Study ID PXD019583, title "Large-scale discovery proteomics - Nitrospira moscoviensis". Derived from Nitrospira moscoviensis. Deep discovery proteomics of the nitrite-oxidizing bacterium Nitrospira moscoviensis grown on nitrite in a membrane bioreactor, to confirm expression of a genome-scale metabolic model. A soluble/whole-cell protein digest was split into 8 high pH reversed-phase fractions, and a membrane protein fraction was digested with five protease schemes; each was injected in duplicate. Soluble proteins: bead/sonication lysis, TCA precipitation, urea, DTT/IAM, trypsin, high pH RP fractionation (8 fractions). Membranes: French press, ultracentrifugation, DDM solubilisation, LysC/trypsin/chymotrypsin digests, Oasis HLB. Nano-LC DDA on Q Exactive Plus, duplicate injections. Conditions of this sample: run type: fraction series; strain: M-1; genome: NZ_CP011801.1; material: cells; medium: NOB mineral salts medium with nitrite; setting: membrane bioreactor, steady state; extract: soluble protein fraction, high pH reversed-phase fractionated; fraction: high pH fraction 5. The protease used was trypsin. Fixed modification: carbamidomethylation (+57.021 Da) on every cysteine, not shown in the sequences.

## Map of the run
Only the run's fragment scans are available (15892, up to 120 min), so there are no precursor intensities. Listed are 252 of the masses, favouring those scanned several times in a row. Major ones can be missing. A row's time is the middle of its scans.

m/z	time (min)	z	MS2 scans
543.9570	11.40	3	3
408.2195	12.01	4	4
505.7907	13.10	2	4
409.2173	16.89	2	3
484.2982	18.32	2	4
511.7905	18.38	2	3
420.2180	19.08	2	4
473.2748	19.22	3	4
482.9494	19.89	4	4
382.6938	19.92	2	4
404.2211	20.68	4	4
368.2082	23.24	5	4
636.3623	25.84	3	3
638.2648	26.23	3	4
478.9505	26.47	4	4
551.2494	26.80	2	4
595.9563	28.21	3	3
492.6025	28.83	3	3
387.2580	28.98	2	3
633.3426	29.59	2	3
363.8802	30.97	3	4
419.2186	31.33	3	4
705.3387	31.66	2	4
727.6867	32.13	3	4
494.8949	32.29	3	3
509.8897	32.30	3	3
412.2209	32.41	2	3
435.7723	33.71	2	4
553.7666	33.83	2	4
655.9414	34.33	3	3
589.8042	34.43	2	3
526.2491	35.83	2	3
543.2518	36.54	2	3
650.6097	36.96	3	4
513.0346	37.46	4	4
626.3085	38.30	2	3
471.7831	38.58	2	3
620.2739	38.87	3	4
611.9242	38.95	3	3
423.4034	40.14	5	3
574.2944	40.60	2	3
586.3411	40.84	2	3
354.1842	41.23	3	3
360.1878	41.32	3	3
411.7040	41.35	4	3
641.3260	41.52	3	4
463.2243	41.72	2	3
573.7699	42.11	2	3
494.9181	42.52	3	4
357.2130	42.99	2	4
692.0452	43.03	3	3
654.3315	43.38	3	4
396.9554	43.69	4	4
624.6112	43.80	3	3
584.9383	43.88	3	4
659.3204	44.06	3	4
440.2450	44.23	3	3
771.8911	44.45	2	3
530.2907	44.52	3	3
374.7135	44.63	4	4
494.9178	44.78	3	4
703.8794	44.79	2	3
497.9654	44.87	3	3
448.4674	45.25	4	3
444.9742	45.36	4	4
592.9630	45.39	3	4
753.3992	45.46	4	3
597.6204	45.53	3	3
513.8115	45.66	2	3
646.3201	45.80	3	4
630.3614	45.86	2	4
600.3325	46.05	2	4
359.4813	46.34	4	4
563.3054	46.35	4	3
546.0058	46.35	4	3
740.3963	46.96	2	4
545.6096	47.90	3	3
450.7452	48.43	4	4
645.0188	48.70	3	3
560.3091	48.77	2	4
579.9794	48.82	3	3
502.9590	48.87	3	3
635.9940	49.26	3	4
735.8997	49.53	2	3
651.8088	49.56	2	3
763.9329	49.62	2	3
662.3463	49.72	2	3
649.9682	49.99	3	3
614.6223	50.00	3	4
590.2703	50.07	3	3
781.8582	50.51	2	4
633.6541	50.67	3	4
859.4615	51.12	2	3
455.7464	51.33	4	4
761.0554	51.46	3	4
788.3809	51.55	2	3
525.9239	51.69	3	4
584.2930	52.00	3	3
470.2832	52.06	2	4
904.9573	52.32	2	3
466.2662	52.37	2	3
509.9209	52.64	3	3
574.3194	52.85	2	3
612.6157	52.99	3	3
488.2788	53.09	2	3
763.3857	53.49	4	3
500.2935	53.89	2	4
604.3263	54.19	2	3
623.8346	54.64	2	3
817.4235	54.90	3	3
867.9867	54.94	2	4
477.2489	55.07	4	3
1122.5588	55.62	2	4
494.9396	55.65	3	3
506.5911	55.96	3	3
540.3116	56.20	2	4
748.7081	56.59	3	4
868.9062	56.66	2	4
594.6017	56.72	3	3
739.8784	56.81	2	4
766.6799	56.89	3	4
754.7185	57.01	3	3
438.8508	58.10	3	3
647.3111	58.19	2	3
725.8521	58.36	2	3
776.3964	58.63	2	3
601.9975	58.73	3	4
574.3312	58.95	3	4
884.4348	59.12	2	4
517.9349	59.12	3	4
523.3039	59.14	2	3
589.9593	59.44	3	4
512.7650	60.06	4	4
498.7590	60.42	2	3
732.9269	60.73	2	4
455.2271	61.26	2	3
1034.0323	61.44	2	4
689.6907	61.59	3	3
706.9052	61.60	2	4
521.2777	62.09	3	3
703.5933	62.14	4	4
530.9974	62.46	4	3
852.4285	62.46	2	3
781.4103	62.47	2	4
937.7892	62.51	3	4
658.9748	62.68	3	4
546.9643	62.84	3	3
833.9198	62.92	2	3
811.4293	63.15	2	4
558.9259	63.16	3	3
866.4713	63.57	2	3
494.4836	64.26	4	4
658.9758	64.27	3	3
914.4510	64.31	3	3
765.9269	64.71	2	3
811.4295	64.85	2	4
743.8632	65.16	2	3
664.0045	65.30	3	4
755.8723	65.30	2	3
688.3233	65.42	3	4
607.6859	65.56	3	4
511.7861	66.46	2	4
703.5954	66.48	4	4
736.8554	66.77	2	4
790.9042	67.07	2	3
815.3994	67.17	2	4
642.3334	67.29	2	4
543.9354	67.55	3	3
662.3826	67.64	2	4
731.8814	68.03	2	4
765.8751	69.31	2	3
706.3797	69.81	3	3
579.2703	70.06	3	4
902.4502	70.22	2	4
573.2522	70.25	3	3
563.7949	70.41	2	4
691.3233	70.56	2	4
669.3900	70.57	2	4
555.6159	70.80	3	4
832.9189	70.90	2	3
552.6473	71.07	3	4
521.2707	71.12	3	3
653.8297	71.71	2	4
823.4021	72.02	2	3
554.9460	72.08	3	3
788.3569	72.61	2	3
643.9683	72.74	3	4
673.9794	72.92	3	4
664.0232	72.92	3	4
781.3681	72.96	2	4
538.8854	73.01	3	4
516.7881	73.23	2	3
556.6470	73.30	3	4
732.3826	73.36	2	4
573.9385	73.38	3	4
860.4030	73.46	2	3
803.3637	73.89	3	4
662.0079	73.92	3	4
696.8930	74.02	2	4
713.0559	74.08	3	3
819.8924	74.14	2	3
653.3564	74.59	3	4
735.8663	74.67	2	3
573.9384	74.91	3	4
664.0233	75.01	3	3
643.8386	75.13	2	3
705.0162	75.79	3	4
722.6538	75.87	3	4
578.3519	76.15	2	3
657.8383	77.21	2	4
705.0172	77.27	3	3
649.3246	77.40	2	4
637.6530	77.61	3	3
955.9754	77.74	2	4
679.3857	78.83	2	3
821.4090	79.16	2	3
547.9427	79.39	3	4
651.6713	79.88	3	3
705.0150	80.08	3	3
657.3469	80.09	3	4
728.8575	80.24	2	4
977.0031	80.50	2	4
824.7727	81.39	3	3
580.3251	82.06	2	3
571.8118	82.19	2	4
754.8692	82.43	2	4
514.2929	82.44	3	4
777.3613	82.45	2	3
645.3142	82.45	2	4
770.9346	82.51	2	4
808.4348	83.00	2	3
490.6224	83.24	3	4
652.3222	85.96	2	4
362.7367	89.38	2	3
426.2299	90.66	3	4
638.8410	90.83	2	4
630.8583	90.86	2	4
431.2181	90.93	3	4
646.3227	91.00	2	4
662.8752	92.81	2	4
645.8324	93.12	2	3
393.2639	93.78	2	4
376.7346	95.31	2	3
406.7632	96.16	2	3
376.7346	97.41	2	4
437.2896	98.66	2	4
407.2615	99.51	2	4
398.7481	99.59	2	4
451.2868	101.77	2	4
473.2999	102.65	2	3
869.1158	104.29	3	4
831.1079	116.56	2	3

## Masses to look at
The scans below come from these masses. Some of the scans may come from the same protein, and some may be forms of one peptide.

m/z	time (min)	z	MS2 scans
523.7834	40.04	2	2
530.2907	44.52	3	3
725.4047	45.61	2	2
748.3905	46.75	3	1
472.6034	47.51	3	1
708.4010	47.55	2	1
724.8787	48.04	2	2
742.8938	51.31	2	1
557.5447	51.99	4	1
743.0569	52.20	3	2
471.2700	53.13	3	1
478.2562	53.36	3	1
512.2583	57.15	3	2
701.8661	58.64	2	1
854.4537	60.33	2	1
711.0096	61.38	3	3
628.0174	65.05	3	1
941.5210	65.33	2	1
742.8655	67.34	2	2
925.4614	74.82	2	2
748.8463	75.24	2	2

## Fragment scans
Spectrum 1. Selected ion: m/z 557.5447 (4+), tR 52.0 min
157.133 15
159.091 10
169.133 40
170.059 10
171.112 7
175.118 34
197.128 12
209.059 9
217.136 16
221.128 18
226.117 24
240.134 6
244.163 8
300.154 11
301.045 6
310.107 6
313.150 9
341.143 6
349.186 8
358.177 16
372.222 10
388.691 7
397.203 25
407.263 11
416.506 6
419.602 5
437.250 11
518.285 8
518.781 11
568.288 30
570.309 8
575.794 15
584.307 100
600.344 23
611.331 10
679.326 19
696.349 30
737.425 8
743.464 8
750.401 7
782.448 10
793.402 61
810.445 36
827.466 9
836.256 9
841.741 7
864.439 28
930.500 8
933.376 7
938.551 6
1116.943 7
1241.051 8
Peptide call: SNRPELIKDNPVAPQMYVR 99%
From: Uncharacterized protein (NITMOv2_2214, A0A0K2GCE6)
Fragment ions:
- 169.133: int. PV-CO
- 171.112: int. VA
- 175.118: y1+
- 197.128: int. PV
- 226.117: int. PQ
- 349.186: b6++
- 358.177: b3+
- 388.691: y6-NH3++
- 397.203: y6++
- 437.250: y3+
- 518.285: b9-H2O++
- 518.781: b9-NH3++
- 568.288: y4+
- 575.794: b10-NH3++
- 584.307: b10++
- 679.326: y5-NH3+
- 696.349: y5+
- 782.448: a7+
- 793.402: y6+
- 810.445: b7+
- 864.439: y7+
- 938.551: b8+

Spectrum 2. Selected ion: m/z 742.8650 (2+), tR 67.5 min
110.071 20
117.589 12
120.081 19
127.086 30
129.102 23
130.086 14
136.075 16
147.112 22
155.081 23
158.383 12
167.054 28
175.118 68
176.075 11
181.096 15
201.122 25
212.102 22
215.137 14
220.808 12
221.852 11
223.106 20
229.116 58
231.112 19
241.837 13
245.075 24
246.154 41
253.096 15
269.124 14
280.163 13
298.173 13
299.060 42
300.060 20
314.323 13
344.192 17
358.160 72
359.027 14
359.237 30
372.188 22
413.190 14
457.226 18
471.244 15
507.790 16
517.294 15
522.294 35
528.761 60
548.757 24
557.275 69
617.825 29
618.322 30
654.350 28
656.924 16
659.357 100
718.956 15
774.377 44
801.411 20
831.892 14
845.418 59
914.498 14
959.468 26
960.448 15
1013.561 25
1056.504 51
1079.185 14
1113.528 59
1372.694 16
Peptide call: (-17.03)-QFIGPNADHYLAR 99%
From: Zinc-ribbon domain-containing protein (NITMOv2_0398, A0A0K2G7I2)
Fragment ions:
- 110.071: immonium H
- 120.081: immonium F
- 127.086: int. GP-CO
- 136.075: immonium Y
- 155.081: int. GP
- 175.118: y1+
- 212.102: int. PN
- 231.112: a2+
- 246.154: y2+
- 269.124: int. GPN
- 344.192: a3+
- 359.237: y3+
- 372.188: b3+
- 522.294: y4+
- 528.761: y9++
- 548.757: y10-NH3++
- 557.275: y10++
- 659.357: y5+
- 774.377: y6+
- 845.418: y7+
- 959.468: y8+
- 1056.504: y9+
- 1113.528: y10+

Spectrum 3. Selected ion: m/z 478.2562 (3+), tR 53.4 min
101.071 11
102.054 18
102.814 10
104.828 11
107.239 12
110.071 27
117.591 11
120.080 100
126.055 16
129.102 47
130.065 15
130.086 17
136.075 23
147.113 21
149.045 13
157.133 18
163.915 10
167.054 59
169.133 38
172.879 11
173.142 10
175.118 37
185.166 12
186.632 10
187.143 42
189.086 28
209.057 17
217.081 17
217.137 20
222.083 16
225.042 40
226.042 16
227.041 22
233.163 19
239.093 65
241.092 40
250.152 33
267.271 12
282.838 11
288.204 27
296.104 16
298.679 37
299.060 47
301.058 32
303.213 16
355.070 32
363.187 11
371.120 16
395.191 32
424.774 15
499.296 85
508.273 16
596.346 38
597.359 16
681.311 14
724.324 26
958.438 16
Peptide call: TPMPPAELPPVAGR 90%
From: Putative Peptidase M48, Ste24p (NITMOv2_0851, A0A0K2G8I6)
Fragment ions:
- 102.054: immonium E
- 175.118: y1+
- 250.152: y5++
- 298.679: y6++
- 499.296: y5+
- 596.346: y6+
- 724.324: b7+

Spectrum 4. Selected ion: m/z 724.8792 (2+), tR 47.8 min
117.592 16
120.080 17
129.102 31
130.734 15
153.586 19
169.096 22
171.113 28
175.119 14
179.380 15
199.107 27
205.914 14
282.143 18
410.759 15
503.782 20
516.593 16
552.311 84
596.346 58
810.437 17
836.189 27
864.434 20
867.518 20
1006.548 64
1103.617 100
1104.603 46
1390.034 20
Peptide call: TPM(+15.99)PPAELPPVAGR 90%
From: Putative Peptidase M48, Ste24p (NITMOv2_0851, A0A0K2G8I6)
Fragment ions:
- 169.096: int. PA
- 171.113: a2+
- 175.119: y1+
- 199.107: b2+
- 282.143: b3-CH4SO+
- 503.782: y10++
- 552.311: y11++
- 596.346: y6+
- 1006.548: y10+
- 1103.617: y11+

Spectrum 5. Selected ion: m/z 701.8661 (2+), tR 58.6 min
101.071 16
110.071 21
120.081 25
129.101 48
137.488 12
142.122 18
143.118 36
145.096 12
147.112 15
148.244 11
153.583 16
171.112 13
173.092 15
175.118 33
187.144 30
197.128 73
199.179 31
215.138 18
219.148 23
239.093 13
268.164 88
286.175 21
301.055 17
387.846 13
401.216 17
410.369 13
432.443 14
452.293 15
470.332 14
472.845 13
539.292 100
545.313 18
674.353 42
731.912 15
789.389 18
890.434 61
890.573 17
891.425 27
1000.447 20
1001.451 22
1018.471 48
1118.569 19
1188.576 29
Peptide call: ITAVQTDEALWR 99%
From: Zinc-ribbon domain-containing protein (NITMOv2_0398, A0A0K2G7I2)
Fragment ions:
- 101.071: immonium Q
- 175.118: y1+
- 187.144: a2+
- 197.128: b2-H2O+
- 215.138: b2+
- 268.164: b3-H2O+
- 286.175: b3+
- 545.313: y4+
- 674.353: y5+
- 789.389: y6+
- 890.434: y7+
- 1001.451: y8-NH3+
- 1188.576: y10+

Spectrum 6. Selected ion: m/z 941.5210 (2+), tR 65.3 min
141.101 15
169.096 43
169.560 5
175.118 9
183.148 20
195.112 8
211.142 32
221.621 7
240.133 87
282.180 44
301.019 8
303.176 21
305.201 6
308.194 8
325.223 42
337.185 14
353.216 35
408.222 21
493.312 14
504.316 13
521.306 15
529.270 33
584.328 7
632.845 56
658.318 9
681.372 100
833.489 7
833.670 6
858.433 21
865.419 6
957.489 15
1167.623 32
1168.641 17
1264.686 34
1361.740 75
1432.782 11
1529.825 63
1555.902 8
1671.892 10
Peptide call: IPAAPAPPPLVTVEPEQR 99%
From: Putative Peptidase M16 (NITMOv2_4603, A0A0K2GJ59)
Fragment ions:
- 141.101: int. PA-CO
- 169.096: int. PA
- 175.118: y1+
- 183.148: a2+
- 195.112: int. PP
- 211.142: b2+
- 240.133: int. PAA
- 282.180: b3+
- 303.176: y2+
- 308.194: int. PPL
- 325.223: a4+
- 337.185: int. PAAP
- 353.216: b4+
- 408.222: int. PAAPA
- 493.312: a6+
- 504.316: int. PPPLV
- 521.306: b6+
- 529.270: y4+
- 584.328: y10++
- 632.845: y11++
- 658.318: y5+
- 681.372: y12++
- 858.433: y7+
- 957.489: y8+
- 1167.623: y10+
- 1264.686: y11+
- 1361.740: y12+
- 1432.782: y13+
- 1529.825: y14+
- 1671.892: y16+

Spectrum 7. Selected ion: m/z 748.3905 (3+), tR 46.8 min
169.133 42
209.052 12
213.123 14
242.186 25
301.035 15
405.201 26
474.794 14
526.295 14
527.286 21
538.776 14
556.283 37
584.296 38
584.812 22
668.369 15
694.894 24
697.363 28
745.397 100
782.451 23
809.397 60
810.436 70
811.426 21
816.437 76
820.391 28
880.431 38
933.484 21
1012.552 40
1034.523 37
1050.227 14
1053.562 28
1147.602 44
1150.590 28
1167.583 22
Against scan 1, the neutral mass is about 16.00 Da heavier. The peaks in common include scan 1's b7+. Moved by the same mass, divided by the ion's charge: scan 1's y6+ to 809.397, y6++ to 405.201, y7+ to 880.431.
Peptide call: SNRPELIKDNPVAPQM(+15.99)YVR 90%
From: Uncharacterized protein (NITMOv2_2214, A0A0K2GCE6)
Fragment ions:
- 405.201: y6++
- 527.286: b9++
- 538.776: y9++
- 697.363: b6+
- 745.397: y6-CH4SO+
- 782.451: a7+
- 809.397: y6+
- 810.436: b7+
- 816.437: y7-CH4SO+
- 880.431: y7+
- 1012.552: y17-H2O++
- 1053.562: b9+
- 1150.590: b10-NH3+

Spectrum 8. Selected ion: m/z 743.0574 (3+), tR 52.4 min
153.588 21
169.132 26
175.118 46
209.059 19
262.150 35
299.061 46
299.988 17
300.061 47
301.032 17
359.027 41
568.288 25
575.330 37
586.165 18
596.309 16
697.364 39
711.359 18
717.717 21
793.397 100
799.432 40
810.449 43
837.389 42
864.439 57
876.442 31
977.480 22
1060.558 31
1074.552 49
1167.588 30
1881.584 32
Same neutral mass as scan 1, in a different charge state and at about the same time. The peaks in common include scan 1's b7+, y1+, y4+, y6+ and y7+.
Peptide call: SNRPELIKDNPVAPQMYVR 90%
From: Uncharacterized protein (NITMOv2_2214, A0A0K2GCE6)
Fragment ions:
- 175.118: y1+
- 568.288: y4+
- 697.364: b6+
- 793.397: y6+
- 810.449: b7+
- 864.439: y7+
- 977.480: b17++
- 1060.558: y9+

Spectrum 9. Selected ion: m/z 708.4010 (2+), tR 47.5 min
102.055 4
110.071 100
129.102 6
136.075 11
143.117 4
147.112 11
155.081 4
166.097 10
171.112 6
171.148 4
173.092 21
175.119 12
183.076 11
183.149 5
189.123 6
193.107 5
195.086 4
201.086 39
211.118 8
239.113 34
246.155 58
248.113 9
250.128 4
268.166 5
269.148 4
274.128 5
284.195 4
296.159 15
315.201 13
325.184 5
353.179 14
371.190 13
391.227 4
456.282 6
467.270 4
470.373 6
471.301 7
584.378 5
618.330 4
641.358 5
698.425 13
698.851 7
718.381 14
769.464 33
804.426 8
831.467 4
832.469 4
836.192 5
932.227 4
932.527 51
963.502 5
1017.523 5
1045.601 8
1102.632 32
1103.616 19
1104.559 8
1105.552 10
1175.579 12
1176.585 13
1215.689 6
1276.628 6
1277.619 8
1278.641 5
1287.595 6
Peptide call: EALGLYANLRPAK 99%
From: 3-isopropylmalate dehydrogenase (leuB, A0A0K2G8M7)
Fragment ions:
- 102.055: a1+
- 129.102: y1-H2O+
- 136.075: immonium Y
- 143.117: int. LG-CO
- 147.112: y1+
- 171.112: int. LG
- 173.092: a2+
- 183.076: b2-H2O+
- 201.086: b2+
- 284.195: int. LGL
- 296.159: b3-H2O+
- 315.201: y3+
- 353.179: b4-H2O+
- 371.190: b4+
- 471.301: y4+
- 698.425: y6+
- 769.464: y7+
- 932.527: y8+
- 1045.601: y9+
- 1102.632: y10+

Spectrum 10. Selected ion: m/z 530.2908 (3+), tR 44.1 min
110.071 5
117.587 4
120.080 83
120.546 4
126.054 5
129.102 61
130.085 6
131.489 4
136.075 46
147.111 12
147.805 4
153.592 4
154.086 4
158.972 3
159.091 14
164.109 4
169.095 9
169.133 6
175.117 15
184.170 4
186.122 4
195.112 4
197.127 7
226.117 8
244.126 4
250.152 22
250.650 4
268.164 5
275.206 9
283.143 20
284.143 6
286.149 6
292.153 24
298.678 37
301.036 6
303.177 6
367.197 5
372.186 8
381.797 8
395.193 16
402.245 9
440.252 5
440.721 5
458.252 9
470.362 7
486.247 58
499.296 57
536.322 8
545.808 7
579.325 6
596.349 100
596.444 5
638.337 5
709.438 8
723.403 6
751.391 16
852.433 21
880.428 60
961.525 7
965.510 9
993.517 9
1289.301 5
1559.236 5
Relative to scan 3, this peptide measures about 156.10 Da heavier. The peaks in common include scan 3's y1+, y5+, y5++, y6+ and y6++. Shifted by that mass: scan 3's b7+ to 880.428 (b8+ here).
Peptide call: RTPMPPAELPPVAGR 99%
From: Putative Peptidase M48, Ste24p (NITMOv2_0851, A0A0K2G8I6)
Fragment ions:
- 169.095: int. PA
- 169.133: int. PV-CO
- 175.117: y1+
- 195.112: int. PP
- 197.127: int. PV
- 250.152: y5++
- 268.164: int. PVA
- 286.149: y3-NH3+
- 292.153: b5++
- 298.678: y6++
- 303.177: y3+
- 367.197: b7-H2O++
- 395.193: int. PPAE
- 402.245: y4+
- 440.721: b8++
- 458.252: a4+
- 486.247: b4+
- 499.296: y5+
- 579.325: y6-NH3+
- 596.349: y6+
- 709.438: y7+
- 751.391: b7+
- 852.433: a8+
- 880.428: b8+
- 993.517: b9+

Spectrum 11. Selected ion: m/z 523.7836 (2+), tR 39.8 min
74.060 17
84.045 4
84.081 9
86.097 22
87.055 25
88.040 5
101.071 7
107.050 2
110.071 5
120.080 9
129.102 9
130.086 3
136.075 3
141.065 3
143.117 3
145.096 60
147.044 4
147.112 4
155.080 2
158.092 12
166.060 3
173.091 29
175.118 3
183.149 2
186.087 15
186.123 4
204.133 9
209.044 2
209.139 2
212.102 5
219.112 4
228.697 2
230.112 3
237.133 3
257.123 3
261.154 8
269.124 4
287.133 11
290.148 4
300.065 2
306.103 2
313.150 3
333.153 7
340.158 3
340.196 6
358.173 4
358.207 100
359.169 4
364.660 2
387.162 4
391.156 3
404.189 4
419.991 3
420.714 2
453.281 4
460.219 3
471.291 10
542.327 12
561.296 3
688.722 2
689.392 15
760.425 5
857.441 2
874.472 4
Peptide call: TANAFALPGGK 99%
From: Putative Peptidase M48, Ste24p (NITMOv2_0851, A0A0K2G8I6)
Fragment ions:
- 74.060: a1+
- 84.081: immonium K-NH3
- 86.097: immonium L/I
- 87.055: immonium N
- 120.080: immonium F
- 129.102: y1-H2O+
- 130.086: y1-NH3+
- 145.096: a2+
- 147.112: y1+
- 155.080: b2-H2O+
- 158.092: int. AN-CO
- 173.091: b2+
- 186.087: int. AN
- 186.123: y2-H2O+
- 204.133: y2+
- 212.102: int. PGG
- 219.112: int. AF
- 257.123: int. ANA
- 261.154: y3+
- 269.124: b3-H2O+
- 287.133: b3+
- 290.148: int. AFA
- 333.153: int. NAF
- 340.158: b4-H2O+
- 340.196: y4-H2O+
- 358.173: b4+
- 358.207: y4+
- 404.189: int. ANAF
- 471.291: y5+
- 542.327: y6+
- 689.392: y7+
- 760.425: y8+
- 857.441: y9-NH3+
- 874.472: y9+

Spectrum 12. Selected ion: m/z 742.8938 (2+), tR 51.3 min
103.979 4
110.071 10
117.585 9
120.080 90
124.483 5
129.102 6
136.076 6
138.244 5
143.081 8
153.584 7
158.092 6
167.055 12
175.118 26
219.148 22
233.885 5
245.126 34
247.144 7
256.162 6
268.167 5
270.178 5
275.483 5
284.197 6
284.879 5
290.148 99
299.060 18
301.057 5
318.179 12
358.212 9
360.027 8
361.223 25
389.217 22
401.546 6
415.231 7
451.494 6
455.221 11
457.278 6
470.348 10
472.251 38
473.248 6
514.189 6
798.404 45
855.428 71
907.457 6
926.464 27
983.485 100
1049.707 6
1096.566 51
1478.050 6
Peptide call: AAFVLGAGPQTPAER 99%
From: Peptidase C14 caspase domain-containing protein (NITMOv2_3180, A0A0K2GFF4)
Fragment ions:
- 120.080: immonium F
- 143.081: b2+
- 158.092: y1-NH3+
- 175.118: y1+
- 219.148: int. FV-CO
- 247.144: int. FV
- 270.178: int. VLG
- 290.148: b3+
- 318.179: int. AFV
- 361.223: a4+
- 389.217: b4+
- 455.221: y4-NH3+
- 472.251: y4+
- 798.404: y7+
- 855.428: y8+
- 926.464: y9+
- 983.485: y10+
- 1096.566: y11+

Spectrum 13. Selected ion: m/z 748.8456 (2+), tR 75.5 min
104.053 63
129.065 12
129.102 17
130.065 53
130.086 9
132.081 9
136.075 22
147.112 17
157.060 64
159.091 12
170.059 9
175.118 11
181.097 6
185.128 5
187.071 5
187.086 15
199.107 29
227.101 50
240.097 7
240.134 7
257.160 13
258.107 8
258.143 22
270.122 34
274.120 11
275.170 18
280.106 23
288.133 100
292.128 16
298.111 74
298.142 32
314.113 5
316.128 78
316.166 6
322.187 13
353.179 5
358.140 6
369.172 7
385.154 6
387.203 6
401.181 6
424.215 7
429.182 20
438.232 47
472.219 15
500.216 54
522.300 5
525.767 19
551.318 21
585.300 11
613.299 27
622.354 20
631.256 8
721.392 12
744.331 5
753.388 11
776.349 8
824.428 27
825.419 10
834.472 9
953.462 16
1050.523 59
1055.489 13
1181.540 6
Peptide call: EWMPEAMAIYQK 99%
From: Putative Peptidase M48, Ste24p (NITMOv2_0851, A0A0K2G8I6)
Fragment ions:
- 104.053: immonium M
- 129.102: y1-H2O+
- 130.086: y1-NH3+
- 136.075: immonium Y
- 147.112: y1+
- 159.091: immonium W
- 185.128: int. AI
- 199.107: int. PE-CO
- 227.101: int. PE
- 257.160: y2-H2O+
- 258.143: y2-NH3+
- 274.120: int. AMA
- 275.170: y2+
- 288.133: a2+
- 292.128: int. YQ
- 298.111: b2-H2O+
- 316.128: b2+
- 316.166: int. MAI
- 358.140: int. MPE
- 387.203: int. AMAI
- 438.232: y3+
- 500.216: int. PEAMA
- 525.767: y9++
- 551.318: y4+
- 613.299: int. PEAMAI
- 622.354: y5+
- 753.388: y6+
- 824.428: y7+
- 953.462: y8+
- 1050.523: y9+

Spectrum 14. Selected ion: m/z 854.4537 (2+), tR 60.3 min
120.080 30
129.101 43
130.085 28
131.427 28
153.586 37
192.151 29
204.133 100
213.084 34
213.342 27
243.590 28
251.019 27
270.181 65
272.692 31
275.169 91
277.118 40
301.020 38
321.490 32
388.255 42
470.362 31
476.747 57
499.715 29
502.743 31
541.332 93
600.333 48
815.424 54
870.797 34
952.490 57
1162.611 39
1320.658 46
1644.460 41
Peptide call: VGLFEPIHGSAPDIAGK 99%
From: 3-isopropylmalate dehydrogenase (leuB, A0A0K2G8M7)
Fragment ions:
- 120.080: immonium F
- 129.101: a2+
- 130.085: y1-NH3+
- 204.133: y2+
- 270.181: b3+
- 275.169: y3+
- 277.118: int. FE
- 388.255: y4+
- 476.747: y10++
- 600.333: y6+
- 815.424: y9+
- 952.490: y10+
- 1162.611: y12+
- 1320.658: b13+

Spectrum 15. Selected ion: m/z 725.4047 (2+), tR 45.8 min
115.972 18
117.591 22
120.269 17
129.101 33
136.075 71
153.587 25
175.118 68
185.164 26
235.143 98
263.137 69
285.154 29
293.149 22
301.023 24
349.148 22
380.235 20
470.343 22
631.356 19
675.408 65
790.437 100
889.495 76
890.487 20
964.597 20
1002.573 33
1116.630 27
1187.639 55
Peptide call: VYANLVDASTLKR 99%
From: 3-isopropylmalate dehydrogenase (leuB, A0A0K2G8M7)
Fragment ions:
- 136.075: immonium Y
- 175.118: y1+
- 235.143: a2+
- 263.137: b2+
- 349.148: int. YAN
- 675.408: y6+
- 790.437: y7+
- 889.495: y8+
- 1116.630: y10+

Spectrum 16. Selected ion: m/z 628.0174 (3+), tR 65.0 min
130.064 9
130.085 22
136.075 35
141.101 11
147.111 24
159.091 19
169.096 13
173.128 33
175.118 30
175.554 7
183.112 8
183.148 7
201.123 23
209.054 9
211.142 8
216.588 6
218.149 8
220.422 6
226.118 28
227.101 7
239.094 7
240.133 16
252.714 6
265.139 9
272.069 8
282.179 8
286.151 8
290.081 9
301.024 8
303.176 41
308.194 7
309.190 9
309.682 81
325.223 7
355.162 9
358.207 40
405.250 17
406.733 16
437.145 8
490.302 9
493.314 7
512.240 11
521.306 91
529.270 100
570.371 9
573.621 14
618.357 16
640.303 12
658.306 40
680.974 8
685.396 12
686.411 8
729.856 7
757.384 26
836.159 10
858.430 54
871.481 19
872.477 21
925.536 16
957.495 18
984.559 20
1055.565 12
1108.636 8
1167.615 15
The same neutral mass as scan 6, at another charge and at about the same time. The peaks in common include scan 6's b6+, y1+, y2+, y4+, y5+, y7+, y8+ and y10+.
Peptide call: IPAAPAPPPLVTVEPEQR 99%
From: Putative Peptidase M16 (NITMOv2_4603, A0A0K2GJ59)
Fragment ions:
- 141.101: int. PA-CO
- 169.096: int. PA
- 173.128: int. VT-CO
- 175.118: y1+
- 183.112: int. VT-H2O
- 183.148: a2+
- 201.123: int. VT
- 211.142: b2+
- 227.101: int. EP
- 240.133: int. PAA
- 265.139: y4++
- 282.179: b3+
- 286.151: y2-NH3+
- 303.176: y2+
- 308.194: int. PPL
- 355.162: int. PEQ
- 405.250: int. PPPL
- 512.240: y4-NH3+
- 521.306: b6+
- 529.270: y4+
- 618.357: b7+
- 640.303: y5-H2O+
- 658.306: y5+
- 757.384: y6+
- 858.430: y7+
- 925.536: b10+
- 957.495: y8+
- 1167.615: y10+

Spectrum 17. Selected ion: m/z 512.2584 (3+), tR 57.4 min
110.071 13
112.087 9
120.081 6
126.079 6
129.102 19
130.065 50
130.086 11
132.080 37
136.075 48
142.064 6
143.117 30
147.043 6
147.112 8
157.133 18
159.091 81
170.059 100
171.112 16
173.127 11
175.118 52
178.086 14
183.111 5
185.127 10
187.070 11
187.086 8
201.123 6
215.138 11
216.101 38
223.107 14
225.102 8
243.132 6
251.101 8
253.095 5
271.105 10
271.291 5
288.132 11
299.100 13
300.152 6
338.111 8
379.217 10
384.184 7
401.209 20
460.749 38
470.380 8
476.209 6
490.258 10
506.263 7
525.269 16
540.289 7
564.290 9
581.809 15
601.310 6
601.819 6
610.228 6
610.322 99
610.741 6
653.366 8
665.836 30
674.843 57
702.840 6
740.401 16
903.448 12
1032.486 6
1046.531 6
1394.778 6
Peptide call: WEGLEYSLRPER 99%
From: 3-isopropylmalate dehydrogenase (leuB, A0A0K2G8M7)
Fragment ions:
- 112.087: immonium R-NH3
- 136.075: immonium Y
- 143.117: int. GL-CO
- 159.091: immonium W
- 171.112: int. GL
- 173.127: int. SL-CO
- 175.118: y1+
- 183.111: int. SL-H2O
- 187.070: int. EG
- 201.123: int. SL
- 215.138: int. LE-CO
- 223.107: int. YS-CO
- 243.132: int. LE
- 251.101: int. YS
- 288.132: a2+
- 300.152: int. EGL
- 379.217: y6++
- 384.184: y3-NH3+
- 401.209: y3+
- 460.749: y7++
- 525.269: y8++
- 540.289: y4-NH3+
- 581.809: y9++
- 601.310: y10-H2O++
- 610.322: y10++
- 653.366: y5-NH3+
- 665.836: y11-H2O++
- 674.843: y11++
- 740.401: y6-NH3+

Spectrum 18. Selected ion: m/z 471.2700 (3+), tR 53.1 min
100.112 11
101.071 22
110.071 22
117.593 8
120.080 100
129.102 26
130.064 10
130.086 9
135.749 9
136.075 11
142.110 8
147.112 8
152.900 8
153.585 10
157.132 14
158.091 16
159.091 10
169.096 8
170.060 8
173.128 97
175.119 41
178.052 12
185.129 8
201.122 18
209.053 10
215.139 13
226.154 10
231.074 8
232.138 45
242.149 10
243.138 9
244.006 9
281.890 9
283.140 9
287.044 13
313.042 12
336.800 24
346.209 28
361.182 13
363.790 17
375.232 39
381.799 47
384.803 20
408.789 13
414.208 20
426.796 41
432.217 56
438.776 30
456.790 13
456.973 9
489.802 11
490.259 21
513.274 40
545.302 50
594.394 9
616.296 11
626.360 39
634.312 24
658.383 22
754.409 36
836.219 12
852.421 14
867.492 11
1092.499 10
Peptide call: QREVLQLLAEGR 99%
From: Response regulator, LuxR family (NITMOv2_4017, A0A0K2GHK1)
Fragment ions:
- 101.071: a1+
- 158.091: y1-NH3+
- 175.119: y1+
- 232.138: y2+
- 361.182: y3+
- 414.208: b3+
- 432.217: y4+
- 513.274: b4+
- 545.302: y5+
- 626.360: b5+
- 658.383: y6+
- 754.409: b6+
- 867.492: b7+

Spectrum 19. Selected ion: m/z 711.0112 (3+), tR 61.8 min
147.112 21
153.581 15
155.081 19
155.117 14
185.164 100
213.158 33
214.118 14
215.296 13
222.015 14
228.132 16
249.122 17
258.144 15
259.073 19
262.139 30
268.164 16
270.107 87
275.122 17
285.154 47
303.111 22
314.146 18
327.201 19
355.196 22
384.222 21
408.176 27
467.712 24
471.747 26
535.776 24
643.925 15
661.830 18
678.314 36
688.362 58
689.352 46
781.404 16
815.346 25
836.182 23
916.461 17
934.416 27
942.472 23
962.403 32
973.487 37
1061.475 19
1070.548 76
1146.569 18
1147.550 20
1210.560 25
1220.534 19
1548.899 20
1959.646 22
Peptide call: YHHTFEFVPGDIGGQAIDK 90%
From: 3-isopropylmalate dehydrogenase (leuB, A0A0K2G8M7)
Fragment ions:
- 147.112: y1+
- 228.132: int. IGG
- 262.139: y2+
- 270.107: int. PGD
- 314.146: int. GGQA
- 408.176: b6++
- 535.776: y11++
- 688.362: y7+
- 815.346: b6+
- 916.461: y9+
- 934.416: a7+
- 962.403: b7+
- 973.487: y10+
- 1061.475: b8+
- 1070.548: y11+

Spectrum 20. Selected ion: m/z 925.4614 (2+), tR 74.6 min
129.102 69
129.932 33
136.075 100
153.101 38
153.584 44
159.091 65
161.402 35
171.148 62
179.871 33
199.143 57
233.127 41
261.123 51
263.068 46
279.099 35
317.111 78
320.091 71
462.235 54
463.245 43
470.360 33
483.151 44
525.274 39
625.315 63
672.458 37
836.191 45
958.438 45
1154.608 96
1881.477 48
Peptide call: DM(+15.99)GYLVPLDAQINNAAK selected as M+1 65%
From: Peptidase C14 caspase domain-containing protein (NITMOv2_3180, A0A0K2GFF4), if the peptide is right
Fragment ions:
- 129.102: y1-H2O+
- 136.075: immonium Y
- 263.068: b2+
- 320.091: b3+
- 483.151: b4+
- 1154.608: y11+

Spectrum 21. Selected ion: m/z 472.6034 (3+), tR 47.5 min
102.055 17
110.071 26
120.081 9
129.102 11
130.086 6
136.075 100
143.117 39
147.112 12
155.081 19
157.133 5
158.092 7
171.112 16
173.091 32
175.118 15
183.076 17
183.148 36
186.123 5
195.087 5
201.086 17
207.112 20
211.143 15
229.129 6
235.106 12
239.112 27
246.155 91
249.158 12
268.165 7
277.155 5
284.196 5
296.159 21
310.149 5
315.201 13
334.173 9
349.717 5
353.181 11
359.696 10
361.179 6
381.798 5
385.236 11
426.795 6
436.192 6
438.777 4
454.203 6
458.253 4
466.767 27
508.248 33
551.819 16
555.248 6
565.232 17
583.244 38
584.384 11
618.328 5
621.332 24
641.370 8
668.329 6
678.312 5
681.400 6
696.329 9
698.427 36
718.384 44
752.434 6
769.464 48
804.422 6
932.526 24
Same neutral mass as scan 9, at another charge and at about the same time. Recurring here: that scan's b2+, y1+, y3+, y6+, y7+ and y8+.
Peptide call: EALGLYANLRPAK 99%
From: 3-isopropylmalate dehydrogenase (leuB, A0A0K2G8M7)
Fragment ions:
- 102.055: a1+
- 129.102: y1-H2O+
- 130.086: y1-NH3+
- 136.075: immonium Y
- 143.117: int. LG-CO
- 147.112: y1+
- 171.112: int. LG
- 173.091: a2+
- 183.076: b2-H2O+
- 201.086: b2+
- 207.112: int. YA-CO
- 235.106: int. YA
- 249.158: int. LY-CO
- 277.155: int. LY
- 284.196: int. LGL
- 296.159: b3-H2O+
- 315.201: y3+
- 334.173: int. GLY
- 349.717: y6++
- 353.181: b4-H2O+
- 385.236: y7++
- 458.253: y8-NH3++
- 466.767: y8++
- 551.819: y10++
- 584.384: y5+
- 681.400: y6-NH3+
- 698.427: y6+
- 752.434: y7-NH3+
- 769.464: y7+
- 932.526: y8+
Likely also present: HTASGELPLFDAR, charge 3, m/z 471.91; its peaks: y1+ 175.118, b2+ 239.112, y2+ 246.155, b3+ 310.149, y3+ 361.179, b5+ 454.203, y4+ 508.248, b6+ 583.244, y5+ 621.332, b7+ 696.329, y6+ 718.384

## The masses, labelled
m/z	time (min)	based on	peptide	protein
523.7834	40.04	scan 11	TANAFALPGGK	Putative Peptidase M48, Ste24p (A0A0K2G8I6)
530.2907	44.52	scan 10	RTPMPPAELPPVAGR	Putative Peptidase M48, Ste24p (A0A0K2G8I6)
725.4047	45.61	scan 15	VYANLVDASTLKR	leuB
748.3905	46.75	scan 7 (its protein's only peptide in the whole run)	SNRPELIKDNPVAPQM(+15.99)YVR	Uncharacterized protein (A0A0K2GCE6) (rests on one peptide)
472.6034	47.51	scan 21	EALGLYANLRPAK	leuB
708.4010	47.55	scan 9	EALGLYANLRPAK	leuB
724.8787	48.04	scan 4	TPM(+15.99)PPAELPPVAGR	Putative Peptidase M48, Ste24p (A0A0K2G8I6)
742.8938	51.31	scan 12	AAFVLGAGPQTPAER	Peptidase C14 caspase domain-containing protein (A0A0K2GFF4)
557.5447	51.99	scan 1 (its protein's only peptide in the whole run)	SNRPELIKDNPVAPQMYVR	Uncharacterized protein (A0A0K2GCE6) (rests on one peptide)
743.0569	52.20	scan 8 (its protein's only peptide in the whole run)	SNRPELIKDNPVAPQMYVR	Uncharacterized protein (A0A0K2GCE6) (rests on one peptide)
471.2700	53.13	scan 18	QREVLQLLAEGR	Response regulator, LuxR family (A0A0K2GHK1)
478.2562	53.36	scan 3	TPMPPAELPPVAGR	Putative Peptidase M48, Ste24p (A0A0K2G8I6)
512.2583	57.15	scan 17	WEGLEYSLRPER	leuB
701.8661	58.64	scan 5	ITAVQTDEALWR	Zinc-ribbon domain-containing protein (A0A0K2G7I2)
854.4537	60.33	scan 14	VGLFEPIHGSAPDIAGK	leuB
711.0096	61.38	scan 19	YHHTFEFVPGDIGGQAIDK	leuB
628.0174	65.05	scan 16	IPAAPAPPPLVTVEPEQR	Putative Peptidase M16 (A0A0K2GJ59)
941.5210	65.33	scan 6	IPAAPAPPPLVTVEPEQR	Putative Peptidase M16 (A0A0K2GJ59)
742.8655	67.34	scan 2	(-17.03)-QFIGPNADHYLAR	Zinc-ribbon domain-containing protein (A0A0K2G7I2)
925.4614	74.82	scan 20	DM(+15.99)GYLVPLDAQINNAAK selected as M+1 (uncertain)	Peptidase C14 caspase domain-containing protein (A0A0K2GFF4), if the peptide is right
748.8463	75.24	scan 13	EWMPEAMAIYQK	Putative Peptidase M48, Ste24p (A0A0K2G8I6)

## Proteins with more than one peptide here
- Scans 2 and 5: 2 peptides of Zinc-ribbon domain-containing protein (NITMOv2_0398, A0A0K2G7I2). These scans cover residues 43-67 of its 216 residues.
- Scans 3, 4, 10, 11 and 13: 4 peptides of Putative Peptidase M48, Ste24p (NITMOv2_0851, A0A0K2G8I6). These scans cover residues 109-119 and 263-289 of its 289 residues.
- Scans 9, 14, 15, 17, 19 and 21: 5 peptides of 3-isopropylmalate dehydrogenase (leuB, A0A0K2G8M7). These scans cover residues 32-50, 79-90, 97-122 and 273-289 of its 357 residues.